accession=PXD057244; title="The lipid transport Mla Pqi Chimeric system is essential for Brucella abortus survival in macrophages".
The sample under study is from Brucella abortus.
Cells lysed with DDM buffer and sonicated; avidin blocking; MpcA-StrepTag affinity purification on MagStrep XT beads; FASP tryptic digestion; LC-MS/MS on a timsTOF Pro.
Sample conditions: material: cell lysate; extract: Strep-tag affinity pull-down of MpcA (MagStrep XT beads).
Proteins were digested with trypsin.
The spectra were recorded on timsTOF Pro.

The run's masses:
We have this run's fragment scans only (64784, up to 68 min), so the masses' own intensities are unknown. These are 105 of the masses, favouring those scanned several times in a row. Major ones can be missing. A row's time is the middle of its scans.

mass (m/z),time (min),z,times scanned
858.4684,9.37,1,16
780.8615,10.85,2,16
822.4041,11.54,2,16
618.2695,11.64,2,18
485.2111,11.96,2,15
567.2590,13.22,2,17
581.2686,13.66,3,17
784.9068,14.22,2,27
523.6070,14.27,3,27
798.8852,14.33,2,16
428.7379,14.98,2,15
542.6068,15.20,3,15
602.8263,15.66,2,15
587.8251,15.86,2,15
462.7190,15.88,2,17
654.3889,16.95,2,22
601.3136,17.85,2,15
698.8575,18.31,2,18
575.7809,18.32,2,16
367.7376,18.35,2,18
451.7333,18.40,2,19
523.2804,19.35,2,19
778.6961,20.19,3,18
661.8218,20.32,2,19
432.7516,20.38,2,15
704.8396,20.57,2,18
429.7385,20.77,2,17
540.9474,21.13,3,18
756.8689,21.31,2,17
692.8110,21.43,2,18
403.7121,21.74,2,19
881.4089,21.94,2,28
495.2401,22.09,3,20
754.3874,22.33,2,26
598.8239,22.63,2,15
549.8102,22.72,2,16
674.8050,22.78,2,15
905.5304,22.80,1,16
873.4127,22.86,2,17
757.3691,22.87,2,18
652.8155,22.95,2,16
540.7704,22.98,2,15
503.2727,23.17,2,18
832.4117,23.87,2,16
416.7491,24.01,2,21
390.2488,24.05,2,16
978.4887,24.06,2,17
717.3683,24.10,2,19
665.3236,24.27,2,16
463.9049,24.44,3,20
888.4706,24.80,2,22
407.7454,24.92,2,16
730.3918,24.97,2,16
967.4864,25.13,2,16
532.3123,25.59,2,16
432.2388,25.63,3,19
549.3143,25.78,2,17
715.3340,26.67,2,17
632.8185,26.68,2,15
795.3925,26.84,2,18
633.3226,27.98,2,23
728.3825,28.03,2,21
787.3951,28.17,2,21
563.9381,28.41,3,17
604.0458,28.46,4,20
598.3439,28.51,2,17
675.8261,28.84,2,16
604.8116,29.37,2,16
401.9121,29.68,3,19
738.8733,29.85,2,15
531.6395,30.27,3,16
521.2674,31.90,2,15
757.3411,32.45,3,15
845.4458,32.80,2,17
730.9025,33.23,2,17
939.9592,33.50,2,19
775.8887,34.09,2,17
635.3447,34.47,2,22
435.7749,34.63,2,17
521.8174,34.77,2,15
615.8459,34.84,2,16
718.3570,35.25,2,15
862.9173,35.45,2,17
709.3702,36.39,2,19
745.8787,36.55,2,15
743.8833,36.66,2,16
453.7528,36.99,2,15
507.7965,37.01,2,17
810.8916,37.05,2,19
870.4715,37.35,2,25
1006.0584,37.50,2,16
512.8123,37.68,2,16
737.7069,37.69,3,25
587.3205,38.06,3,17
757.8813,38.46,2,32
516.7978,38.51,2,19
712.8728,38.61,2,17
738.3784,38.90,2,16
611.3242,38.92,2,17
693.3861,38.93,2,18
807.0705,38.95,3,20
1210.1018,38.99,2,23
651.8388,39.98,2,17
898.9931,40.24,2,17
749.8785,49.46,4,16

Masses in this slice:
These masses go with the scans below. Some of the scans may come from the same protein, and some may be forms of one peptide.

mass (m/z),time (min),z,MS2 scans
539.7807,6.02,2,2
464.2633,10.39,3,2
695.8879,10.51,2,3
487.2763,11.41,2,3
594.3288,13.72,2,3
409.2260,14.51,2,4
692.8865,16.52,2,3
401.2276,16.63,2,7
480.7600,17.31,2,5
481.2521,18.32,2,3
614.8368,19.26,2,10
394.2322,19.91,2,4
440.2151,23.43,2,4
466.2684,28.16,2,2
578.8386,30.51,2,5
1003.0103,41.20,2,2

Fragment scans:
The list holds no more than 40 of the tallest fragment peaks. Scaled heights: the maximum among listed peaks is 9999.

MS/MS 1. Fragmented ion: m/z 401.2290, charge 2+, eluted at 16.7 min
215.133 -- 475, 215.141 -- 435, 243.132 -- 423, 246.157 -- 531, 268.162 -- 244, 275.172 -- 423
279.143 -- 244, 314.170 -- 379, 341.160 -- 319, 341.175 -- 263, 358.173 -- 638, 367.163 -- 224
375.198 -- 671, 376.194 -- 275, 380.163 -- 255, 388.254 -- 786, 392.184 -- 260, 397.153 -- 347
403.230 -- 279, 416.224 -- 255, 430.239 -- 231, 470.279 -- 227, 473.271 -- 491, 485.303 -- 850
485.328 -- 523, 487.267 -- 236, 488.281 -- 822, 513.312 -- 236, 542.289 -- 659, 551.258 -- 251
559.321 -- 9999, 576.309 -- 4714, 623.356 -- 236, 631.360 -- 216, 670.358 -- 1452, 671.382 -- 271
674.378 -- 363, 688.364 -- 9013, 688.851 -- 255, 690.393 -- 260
Putative peptide: IEALEAR [near certain]
Protein: Accessory factor UbiK family protein (BruAb1_1516, Q57BZ0)
Interpreted peaks: y2 246.157, y3 375.198, y4 488.281, y5 559.321, y6 688.364, b2 243.132, b3 314.170, y3-NH3 358.173, y4-H2O 470.279, y5-NH3 542.289, y6-H2O 670.358, a2 215.141

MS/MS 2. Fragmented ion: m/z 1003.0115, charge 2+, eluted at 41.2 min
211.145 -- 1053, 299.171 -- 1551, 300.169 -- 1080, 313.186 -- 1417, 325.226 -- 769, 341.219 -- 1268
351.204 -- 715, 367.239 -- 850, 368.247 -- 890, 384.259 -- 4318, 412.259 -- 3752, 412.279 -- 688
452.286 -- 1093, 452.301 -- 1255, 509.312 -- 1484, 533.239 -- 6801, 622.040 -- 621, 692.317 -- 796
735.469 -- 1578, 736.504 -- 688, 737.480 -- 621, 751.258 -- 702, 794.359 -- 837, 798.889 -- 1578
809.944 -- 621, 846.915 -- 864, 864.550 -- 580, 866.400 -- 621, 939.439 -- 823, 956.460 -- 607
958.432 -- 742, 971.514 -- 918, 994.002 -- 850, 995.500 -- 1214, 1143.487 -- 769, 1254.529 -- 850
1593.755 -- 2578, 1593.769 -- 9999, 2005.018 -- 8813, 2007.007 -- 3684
Putative peptide: no confident match

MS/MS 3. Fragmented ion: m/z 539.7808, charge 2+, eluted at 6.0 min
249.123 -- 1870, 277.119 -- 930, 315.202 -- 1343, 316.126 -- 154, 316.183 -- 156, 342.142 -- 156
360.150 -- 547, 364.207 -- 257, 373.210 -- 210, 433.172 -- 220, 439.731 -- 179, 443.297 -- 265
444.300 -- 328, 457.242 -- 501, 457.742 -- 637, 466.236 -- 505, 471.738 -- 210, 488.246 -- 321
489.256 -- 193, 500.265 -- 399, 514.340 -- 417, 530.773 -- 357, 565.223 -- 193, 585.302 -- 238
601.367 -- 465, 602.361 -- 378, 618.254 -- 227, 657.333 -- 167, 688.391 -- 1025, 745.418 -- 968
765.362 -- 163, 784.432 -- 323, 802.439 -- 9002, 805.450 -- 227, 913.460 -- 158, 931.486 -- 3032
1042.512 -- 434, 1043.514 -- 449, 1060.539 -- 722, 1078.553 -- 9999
Putative peptide: FEGGSSAKPAK [near certain]
Protein: Accessory factor UbiK family protein (BruAb1_1516, Q57BZ0)
Interpreted peaks: y3 315.202, y4 443.297, y5 514.340, y6 601.367, y7 688.391, y8 745.418, y8²⁺ 373.210, y9 802.439, y10 931.486, b2 277.119, b6 565.223, y8-H2O²⁺ 364.207, y9-H2O 784.432, y10-H2O 913.460, y10-H2O²⁺ 457.242, b3-H2O 316.126, b7-H2O 618.254, a2 249.123, precursor-H2O²⁺ 530.773, precursor 1078.553

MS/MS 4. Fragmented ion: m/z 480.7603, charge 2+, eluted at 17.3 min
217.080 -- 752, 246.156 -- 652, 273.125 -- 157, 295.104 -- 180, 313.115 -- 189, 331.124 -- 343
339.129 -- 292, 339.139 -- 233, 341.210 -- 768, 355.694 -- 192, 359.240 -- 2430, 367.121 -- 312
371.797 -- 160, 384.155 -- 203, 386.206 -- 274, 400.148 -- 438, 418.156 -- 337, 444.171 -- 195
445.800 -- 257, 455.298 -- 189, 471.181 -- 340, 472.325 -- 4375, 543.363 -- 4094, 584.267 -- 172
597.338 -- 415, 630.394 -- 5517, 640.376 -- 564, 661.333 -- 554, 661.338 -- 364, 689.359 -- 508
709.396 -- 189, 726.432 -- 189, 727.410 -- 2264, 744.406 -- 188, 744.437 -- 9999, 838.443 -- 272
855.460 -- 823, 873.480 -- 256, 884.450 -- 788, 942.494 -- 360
Putative peptide: SENSALLAR [near certain]
Protein: Accessory factor UbiK family protein (BruAb1_1516, Q57BZ0)
Interpreted peaks: y2 246.156, y3 359.240, y4 472.325, y5 543.363, y6 630.394, y7 744.437, y8 873.480, b2 217.080, b3 331.124, b4 418.156, y4-NH3 455.298, y7-H2O 726.432, y7-NH3 727.410, b3-H2O 313.115, b4-H2O 400.148, b5-H2O 471.181, b6-H2O 584.267, int. NSAL 386.206

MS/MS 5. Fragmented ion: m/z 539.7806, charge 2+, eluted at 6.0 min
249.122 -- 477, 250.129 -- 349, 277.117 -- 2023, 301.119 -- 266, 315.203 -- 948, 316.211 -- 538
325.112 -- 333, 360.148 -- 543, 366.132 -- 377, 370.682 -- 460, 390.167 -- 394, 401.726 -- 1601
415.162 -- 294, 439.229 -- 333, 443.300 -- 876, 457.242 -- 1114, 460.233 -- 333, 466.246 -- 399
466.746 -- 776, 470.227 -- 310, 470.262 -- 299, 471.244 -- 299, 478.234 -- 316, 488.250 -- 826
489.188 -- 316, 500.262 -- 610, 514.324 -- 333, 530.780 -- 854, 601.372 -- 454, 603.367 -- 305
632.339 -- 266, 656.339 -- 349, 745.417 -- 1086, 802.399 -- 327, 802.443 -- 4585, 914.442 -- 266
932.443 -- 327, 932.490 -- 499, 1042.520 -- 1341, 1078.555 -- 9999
The same precursor as scan 3 and at about the same time. The peaks in common include scan 3's b2, y3, y4, y6, y8 and y9.
Putative peptide: FEGGSSAKPAK [near certain]
Protein: Accessory factor UbiK family protein (BruAb1_1516, Q57BZ0)
Interpreted peaks: y3 315.203, y4 443.300, y6 601.372, y8 745.417, y9 802.443, y9²⁺ 401.726, y10²⁺ 466.246, b2 277.117, b10 932.443, y10-H2O²⁺ 457.242, b10-H2O 914.442, a2 249.122, precursor-H2O²⁺ 530.780, precursor 1078.555

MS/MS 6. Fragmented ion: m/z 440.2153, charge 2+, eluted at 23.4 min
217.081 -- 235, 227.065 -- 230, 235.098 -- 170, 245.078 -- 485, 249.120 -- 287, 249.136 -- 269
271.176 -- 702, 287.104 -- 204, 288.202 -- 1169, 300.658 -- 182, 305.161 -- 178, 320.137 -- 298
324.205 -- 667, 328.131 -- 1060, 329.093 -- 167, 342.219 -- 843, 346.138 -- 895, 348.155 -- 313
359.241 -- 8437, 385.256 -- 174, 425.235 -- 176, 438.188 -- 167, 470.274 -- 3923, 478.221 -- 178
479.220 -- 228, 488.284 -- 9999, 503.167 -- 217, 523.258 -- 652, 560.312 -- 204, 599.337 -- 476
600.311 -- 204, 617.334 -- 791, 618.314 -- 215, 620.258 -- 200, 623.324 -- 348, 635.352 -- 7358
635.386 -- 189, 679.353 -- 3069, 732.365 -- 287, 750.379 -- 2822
Putative peptide: EDFEALR [near certain]
Protein: Accessory factor UbiK family protein (BruAb1_1516, Q57BZ0)
Interpreted peaks: y2 288.202, y3 359.241, y4 488.284, y5 635.352, y6 750.379, b2 245.078, y2-NH3 271.176, y4-H2O 470.274, y6-H2O 732.365, b2-H2O 227.065, a2 217.081, int. FEA 348.155

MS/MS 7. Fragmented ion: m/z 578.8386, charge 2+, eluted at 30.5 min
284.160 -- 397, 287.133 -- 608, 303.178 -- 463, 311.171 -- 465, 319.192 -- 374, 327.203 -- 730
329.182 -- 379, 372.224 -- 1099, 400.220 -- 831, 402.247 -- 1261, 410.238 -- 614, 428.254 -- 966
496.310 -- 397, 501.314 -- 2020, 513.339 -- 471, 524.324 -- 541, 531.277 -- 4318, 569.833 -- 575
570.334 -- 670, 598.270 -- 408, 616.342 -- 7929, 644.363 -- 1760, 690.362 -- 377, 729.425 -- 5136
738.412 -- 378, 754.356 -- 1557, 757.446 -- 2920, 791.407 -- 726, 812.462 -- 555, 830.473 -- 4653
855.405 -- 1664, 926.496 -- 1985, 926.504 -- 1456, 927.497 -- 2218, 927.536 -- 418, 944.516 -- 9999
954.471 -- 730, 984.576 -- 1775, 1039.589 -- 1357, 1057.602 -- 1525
Putative peptide: VLNTLDVVQR [near certain]
Protein: Accessory factor UbiK family protein (BruAb1_1516, Q57BZ0)
Interpreted peaks: y2 303.178, y3 402.247, y4 501.314, y5 616.342, y6 729.425, y7 830.473, y8 944.516, y9 1057.602, b3 327.203, b4 428.254, y7-H2O 812.462, y8-H2O 926.504, y8-NH3 927.497, y9-H2O 1039.589, b4-H2O 410.238, precursor-H2O²⁺ 569.833, int. LNT-H2O 311.171, int. LNT 329.182, precursor-H2O²⁺ M+1 570.334

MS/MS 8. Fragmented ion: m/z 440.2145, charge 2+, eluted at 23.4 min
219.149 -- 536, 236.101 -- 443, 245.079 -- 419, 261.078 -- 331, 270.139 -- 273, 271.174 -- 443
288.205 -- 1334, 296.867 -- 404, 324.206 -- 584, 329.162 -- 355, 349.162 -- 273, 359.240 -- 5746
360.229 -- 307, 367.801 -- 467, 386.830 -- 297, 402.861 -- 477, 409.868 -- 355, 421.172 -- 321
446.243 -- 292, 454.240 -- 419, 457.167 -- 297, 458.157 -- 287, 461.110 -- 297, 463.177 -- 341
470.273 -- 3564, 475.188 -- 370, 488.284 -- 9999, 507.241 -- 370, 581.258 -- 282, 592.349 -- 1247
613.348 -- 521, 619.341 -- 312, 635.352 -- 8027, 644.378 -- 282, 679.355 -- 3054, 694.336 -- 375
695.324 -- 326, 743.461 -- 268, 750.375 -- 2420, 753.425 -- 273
Same precursor as scan 6 and at about the same time. Recurring here: that scan's b2, y2, y3, y4, y5 and y6.
Putative peptide: EDFEALR [near certain]
Protein: Accessory factor UbiK family protein (BruAb1_1516, Q57BZ0)
Interpreted peaks: y2 288.205, y3 359.240, y4 488.284, y5 635.352, y6 750.375, b2 245.079, y2-NH3 271.174, y4-H2O 470.273

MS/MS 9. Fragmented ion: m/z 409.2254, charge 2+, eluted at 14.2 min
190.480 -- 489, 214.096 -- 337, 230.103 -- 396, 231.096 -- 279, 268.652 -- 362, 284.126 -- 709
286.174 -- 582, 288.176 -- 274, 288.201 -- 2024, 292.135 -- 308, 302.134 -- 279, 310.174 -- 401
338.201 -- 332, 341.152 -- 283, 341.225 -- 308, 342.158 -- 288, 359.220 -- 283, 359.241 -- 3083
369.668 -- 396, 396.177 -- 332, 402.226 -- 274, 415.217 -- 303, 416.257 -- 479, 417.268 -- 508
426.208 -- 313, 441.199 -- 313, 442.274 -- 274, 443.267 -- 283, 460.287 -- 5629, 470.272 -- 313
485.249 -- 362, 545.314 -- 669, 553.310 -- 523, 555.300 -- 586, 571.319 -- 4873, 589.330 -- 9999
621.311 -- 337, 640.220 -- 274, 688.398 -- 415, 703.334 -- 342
Putative peptide: EVETALR [near certain]
Protein: Accessory factor UbiK family protein (BruAb1_1516, Q57BZ0)
Interpreted peaks: y2 288.201, y3 359.241, y4 460.287, y5 589.330, y6 688.398, y4-H2O 442.274, y5-H2O 571.319, b4-H2O 441.199, int. ET 231.096, int. ETA-H2O 284.126, int. TAL 286.174, int. ETA 302.134, int. ETAL 415.217

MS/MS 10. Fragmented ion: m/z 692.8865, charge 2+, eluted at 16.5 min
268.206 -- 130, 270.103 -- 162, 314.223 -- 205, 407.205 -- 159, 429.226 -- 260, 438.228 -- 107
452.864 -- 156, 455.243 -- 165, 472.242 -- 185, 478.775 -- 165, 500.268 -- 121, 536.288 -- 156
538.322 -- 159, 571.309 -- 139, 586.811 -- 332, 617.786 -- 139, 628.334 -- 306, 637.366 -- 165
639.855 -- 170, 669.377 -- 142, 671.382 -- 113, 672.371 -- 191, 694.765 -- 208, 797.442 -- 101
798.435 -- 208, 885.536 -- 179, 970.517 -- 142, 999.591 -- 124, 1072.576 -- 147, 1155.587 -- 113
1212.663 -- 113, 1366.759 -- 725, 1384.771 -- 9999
Putative peptide: LVTDAAGAAQGVRR [very likely]
Protein: Accessory factor UbiK family protein (BruAb1_1516, Q57BZ0)
Interpreted peaks: y10²⁺ 478.775, y11²⁺ 536.288, y12²⁺ 586.811, b5 500.268, b6 571.309, b7 628.334, y6-NH3 669.377, y8-NH3 797.442, y12-NH3 1155.587, precursor 1384.771

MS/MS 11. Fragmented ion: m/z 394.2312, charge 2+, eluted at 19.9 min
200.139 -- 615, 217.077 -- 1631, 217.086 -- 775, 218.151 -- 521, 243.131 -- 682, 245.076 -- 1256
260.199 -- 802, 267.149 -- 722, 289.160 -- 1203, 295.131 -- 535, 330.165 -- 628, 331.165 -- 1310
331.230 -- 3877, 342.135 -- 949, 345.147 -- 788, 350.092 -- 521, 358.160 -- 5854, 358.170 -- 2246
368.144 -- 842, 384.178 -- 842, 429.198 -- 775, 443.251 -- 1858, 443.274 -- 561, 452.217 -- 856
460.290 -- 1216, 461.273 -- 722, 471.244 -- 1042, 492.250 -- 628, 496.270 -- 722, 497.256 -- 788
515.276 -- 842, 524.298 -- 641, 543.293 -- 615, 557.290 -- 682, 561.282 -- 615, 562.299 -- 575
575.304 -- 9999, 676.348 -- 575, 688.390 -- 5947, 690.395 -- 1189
Putative peptide: VLDELAK [very likely]
Protein: Accessory factor UbiK family protein (BruAb1_1516, Q57BZ0)
Interpreted peaks: y2 218.151, y3 331.230, y5 575.304, y6 688.390, y2-H2O 200.139, y4-NH3 443.251, y5-H2O 557.290, int. LDE 358.160, int. DELA 429.198, int. LDEL 471.244

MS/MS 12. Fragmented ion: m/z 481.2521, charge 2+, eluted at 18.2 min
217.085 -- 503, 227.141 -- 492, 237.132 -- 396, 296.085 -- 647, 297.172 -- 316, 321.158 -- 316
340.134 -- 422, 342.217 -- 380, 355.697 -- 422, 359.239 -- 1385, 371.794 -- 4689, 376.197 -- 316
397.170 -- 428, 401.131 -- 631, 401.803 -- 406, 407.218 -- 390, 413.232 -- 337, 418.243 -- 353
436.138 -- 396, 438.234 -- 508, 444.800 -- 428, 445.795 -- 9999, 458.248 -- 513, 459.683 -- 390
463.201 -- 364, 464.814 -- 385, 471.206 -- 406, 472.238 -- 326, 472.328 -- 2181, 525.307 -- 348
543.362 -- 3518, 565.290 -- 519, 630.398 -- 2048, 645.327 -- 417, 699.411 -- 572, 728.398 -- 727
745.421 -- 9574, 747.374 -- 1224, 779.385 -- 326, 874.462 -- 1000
Against scan 4, this peptide measures about 0.98 Da heavier. The peaks in common include scan 4's b2, y3, y4, y5 and y6. Shifted by that mass: scan 4's y7 to 745.421, y8 to 874.462.
Putative peptide: SEN(+0.98)SALLAR [near certain]
Protein: Accessory factor UbiK family protein (BruAb1_1516, Q57BZ0)
Interpreted peaks: y3 359.239, y4 472.328, y5 543.362, y6 630.398, y7 745.421, y8 874.462, b2 217.085, y3-NH3 342.217, y7-NH3 728.398, b4-H2O 401.131, precursor-H2O²⁺ 472.238

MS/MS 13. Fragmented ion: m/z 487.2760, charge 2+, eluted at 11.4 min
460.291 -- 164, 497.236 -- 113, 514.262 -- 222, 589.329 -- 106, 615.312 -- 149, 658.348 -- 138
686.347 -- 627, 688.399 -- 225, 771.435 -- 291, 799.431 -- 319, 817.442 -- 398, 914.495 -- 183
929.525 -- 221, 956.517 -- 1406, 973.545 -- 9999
Compared with scan 9, this peptide measures about 156.10 Da heavier. Recurring here: scan 9's y4, y5 and y6.
Putative peptide: REVETALR [near certain]
Protein: Accessory factor UbiK family protein (BruAb1_1516, Q57BZ0)
Interpreted peaks: y4 460.291, y5 589.329, y6 688.399, y7 817.442, b4 514.262, b5 615.312, b6 686.347, b7 799.431, b4-NH3 497.236, a6 658.348, a7 771.435, precursor 973.545

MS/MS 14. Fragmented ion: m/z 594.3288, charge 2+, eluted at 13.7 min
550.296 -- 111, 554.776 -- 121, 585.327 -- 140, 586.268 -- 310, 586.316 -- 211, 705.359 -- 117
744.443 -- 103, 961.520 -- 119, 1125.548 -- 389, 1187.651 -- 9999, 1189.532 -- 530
Putative peptide: ARSENSALLAR [toss-up]
Protein: Accessory factor UbiK family protein (BruAb1_1516, Q57BZ0), if the peptide is right
Interpreted peaks: y7 744.443, y10-NH3²⁺ 550.296, precursor-H2O²⁺ 585.327, precursor 1187.651

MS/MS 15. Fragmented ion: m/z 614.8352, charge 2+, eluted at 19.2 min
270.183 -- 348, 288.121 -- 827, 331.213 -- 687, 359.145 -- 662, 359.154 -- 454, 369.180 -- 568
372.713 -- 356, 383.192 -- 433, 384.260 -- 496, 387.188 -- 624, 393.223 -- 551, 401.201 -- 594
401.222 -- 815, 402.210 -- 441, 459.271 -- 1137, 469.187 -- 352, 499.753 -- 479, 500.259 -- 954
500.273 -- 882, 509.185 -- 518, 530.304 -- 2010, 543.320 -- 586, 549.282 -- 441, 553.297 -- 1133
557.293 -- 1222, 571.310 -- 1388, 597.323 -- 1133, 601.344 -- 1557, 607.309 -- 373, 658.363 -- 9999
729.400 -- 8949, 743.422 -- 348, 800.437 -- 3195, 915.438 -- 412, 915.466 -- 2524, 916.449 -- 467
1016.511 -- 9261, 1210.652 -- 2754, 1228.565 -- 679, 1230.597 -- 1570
Putative peptide: LVTDAAGAAQGVR [near certain]
Protein: Accessory factor UbiK family protein (BruAb1_1516, Q57BZ0)
Interpreted peaks: y3 331.213, y4 459.271, y5 530.304, y6 601.344, y7 658.363, y8 729.400, y9 800.437, y10 915.466, y11 1016.511, b5 500.273, b6 571.310, y11-H2O²⁺ 499.753, y12-H2O²⁺ 549.282, b6-H2O 553.297, int. TDA 288.121, int. TDAA 359.154, int. VTDA 387.188

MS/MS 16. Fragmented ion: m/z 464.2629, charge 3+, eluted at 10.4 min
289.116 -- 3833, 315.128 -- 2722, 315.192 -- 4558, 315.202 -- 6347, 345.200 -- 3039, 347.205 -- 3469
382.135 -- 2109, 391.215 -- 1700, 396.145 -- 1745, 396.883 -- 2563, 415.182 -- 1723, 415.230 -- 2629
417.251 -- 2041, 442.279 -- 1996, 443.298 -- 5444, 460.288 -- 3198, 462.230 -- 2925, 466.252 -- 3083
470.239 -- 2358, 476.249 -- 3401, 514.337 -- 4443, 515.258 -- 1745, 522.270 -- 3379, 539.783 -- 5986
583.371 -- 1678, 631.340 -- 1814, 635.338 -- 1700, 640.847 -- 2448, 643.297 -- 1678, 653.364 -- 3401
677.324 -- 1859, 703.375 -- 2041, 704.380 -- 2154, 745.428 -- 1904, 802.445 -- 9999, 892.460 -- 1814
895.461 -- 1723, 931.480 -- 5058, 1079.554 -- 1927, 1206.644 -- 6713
Against scan 3, this peptide measures about 312.22 Da heavier. The peaks in common include scan 3's y3, y4, y5, y8, y9 and y10.
Putative peptide: LAKFEGGSSAKPAK [near certain]
Protein: Accessory factor UbiK family protein (BruAb1_1516, Q57BZ0)
Interpreted peaks: y3 315.202, y4 443.298, y5 514.337, y8 745.428, y9 802.445, y10 931.480, y10²⁺ 466.252, y11²⁺ 539.783, y12 1206.644, b4 460.288, b7 703.375, b4-H2O 442.279, int. GGSS 289.116, int. AKF 347.205, int. AKFE 476.249

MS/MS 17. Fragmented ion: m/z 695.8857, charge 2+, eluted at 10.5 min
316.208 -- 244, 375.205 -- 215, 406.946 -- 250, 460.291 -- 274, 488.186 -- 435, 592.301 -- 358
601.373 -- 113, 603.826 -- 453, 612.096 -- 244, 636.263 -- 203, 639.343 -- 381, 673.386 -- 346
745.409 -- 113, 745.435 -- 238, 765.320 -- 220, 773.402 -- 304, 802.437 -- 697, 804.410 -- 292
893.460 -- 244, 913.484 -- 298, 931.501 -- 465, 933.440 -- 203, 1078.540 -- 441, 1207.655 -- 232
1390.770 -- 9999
Same neutral mass as scan 16, in a different charge state and at about the same time. The peaks in common include scan 16's b4, y9 and y10.
Putative peptide: LAKFEGGSSAKPAK [near certain]
Protein: Accessory factor UbiK family protein (BruAb1_1516, Q57BZ0)
Interpreted peaks: y6 601.373, y8 745.409, y9 802.437, y10 931.501, y11 1078.540, y12²⁺ 603.826, y13²⁺ 639.343, b4 460.291, y10-H2O 913.484, precursor 1390.770

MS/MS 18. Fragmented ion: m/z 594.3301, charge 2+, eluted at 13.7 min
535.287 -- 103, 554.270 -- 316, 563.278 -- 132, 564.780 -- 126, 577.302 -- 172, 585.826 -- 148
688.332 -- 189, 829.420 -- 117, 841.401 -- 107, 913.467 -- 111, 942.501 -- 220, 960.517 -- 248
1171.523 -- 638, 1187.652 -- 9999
Putative peptide: ARSENSALLAR [very likely]
Protein: Accessory factor UbiK family protein (BruAb1_1516, Q57BZ0)
Interpreted peaks: y9 960.517, b8 829.420, b9 942.501, precursor-NH3²⁺ 585.826, precursor 1187.652

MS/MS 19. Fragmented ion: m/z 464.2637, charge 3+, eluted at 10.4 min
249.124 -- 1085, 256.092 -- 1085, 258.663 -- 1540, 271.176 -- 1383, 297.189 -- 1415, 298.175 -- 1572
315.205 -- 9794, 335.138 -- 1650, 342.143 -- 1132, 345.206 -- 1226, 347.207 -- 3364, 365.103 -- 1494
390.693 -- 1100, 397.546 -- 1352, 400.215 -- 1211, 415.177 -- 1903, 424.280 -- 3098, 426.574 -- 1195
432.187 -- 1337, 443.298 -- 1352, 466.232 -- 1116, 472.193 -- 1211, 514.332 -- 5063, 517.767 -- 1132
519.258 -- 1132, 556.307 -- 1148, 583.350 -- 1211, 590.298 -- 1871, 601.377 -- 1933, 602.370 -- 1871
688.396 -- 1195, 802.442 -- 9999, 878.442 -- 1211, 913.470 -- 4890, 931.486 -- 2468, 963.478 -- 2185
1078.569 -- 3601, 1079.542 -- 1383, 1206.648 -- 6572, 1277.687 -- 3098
The same precursor as scan 16 and at about the same time. The peaks in common include scan 16's y3, y4, y5, y9, y10 and y12.
Putative peptide: LAKFEGGSSAKPAK [near certain]
Protein: Accessory factor UbiK family protein (BruAb1_1516, Q57BZ0)
Interpreted peaks: y3 315.205, y4 443.298, y5 514.332, y6 601.377, y7 688.396, y9 802.442, y10 931.486, y11 1078.569, y12 1206.648, y13 1277.687, y3-NH3 298.175, y6-H2O 583.350, y10-H2O 913.470, b10-NH3²⁺ 466.232, int. AKF 347.207

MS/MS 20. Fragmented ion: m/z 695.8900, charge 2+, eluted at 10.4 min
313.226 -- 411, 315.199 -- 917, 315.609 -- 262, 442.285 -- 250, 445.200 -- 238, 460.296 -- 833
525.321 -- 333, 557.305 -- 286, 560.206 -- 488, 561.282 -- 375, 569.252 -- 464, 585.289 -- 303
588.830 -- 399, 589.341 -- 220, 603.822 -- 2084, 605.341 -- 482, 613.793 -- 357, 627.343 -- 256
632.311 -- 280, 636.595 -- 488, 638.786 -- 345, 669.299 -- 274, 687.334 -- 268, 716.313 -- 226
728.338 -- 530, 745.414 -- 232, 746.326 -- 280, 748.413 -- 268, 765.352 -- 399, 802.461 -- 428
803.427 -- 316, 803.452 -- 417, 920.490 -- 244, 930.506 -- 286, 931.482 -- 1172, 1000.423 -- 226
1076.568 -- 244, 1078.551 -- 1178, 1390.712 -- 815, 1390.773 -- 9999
The same neutral mass as scan 16, at another charge and at about the same time. Shared peaks include that scan's b4, y3, y8 and y10.
Putative peptide: LAKFEGGSSAKPAK [very likely]
Protein: Accessory factor UbiK family protein (BruAb1_1516, Q57BZ0)
Interpreted peaks: y3 315.199, y8 745.414, y10 931.482, y11 1078.551, y12²⁺ 603.822, b3 313.226, b4 460.296, b5 589.341, b11 1076.568, b4-H2O 442.285, precursor 1390.773

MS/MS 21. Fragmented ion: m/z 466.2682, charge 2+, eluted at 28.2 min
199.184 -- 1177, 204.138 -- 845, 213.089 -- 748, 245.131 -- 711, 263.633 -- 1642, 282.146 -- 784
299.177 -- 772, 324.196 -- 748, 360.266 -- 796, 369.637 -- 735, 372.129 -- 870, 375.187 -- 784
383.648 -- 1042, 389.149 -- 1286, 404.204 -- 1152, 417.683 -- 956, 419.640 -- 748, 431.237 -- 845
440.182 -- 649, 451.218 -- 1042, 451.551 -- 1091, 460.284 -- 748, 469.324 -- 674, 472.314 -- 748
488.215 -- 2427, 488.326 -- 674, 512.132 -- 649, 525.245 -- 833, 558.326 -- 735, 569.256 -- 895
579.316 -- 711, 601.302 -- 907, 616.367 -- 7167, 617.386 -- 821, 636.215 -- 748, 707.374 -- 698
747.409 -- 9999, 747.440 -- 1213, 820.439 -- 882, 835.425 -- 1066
Putative peptide: not identified

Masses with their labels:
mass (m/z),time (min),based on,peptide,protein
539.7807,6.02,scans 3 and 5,FEGGSSAKPAK,Accessory factor UbiK family protein (Q57BZ0)
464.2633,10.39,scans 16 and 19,LAKFEGGSSAKPAK,Accessory factor UbiK family protein (Q57BZ0)
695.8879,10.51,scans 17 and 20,LAKFEGGSSAKPAK,Accessory factor UbiK family protein (Q57BZ0)
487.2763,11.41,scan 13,REVETALR,Accessory factor UbiK family protein (Q57BZ0)
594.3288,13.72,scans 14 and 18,ARSENSALLAR,Accessory factor UbiK family protein (Q57BZ0)
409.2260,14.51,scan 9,EVETALR,Accessory factor UbiK family protein (Q57BZ0)
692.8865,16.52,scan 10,LVTDAAGAAQGVRR,Accessory factor UbiK family protein (Q57BZ0)
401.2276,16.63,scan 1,IEALEAR,Accessory factor UbiK family protein (Q57BZ0)
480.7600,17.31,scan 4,SENSALLAR,Accessory factor UbiK family protein (Q57BZ0)
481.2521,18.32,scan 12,SEN(+0.98)SALLAR,Accessory factor UbiK family protein (Q57BZ0)
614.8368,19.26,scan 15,LVTDAAGAAQGVR,Accessory factor UbiK family protein (Q57BZ0)
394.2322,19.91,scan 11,VLDELAK,Accessory factor UbiK family protein (Q57BZ0)
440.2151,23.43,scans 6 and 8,EDFEALR,Accessory factor UbiK family protein (Q57BZ0)
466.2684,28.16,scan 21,unknown,-
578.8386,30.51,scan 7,VLNTLDVVQR,Accessory factor UbiK family protein (Q57BZ0)
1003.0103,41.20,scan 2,unknown,-

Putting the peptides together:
- Scans 1, 3, 4, 5, 6, 7, 8, 9, 10, 11, 12, 13, 15, 16, 17, 18, 19 and 20: 12 peptides of Accessory factor UbiK family protein (BruAb1_1516, Q57BZ0). These scans cover residues 8-35, 41-57 and 63-94 of its 106 residues. Scan 14 may belong here too.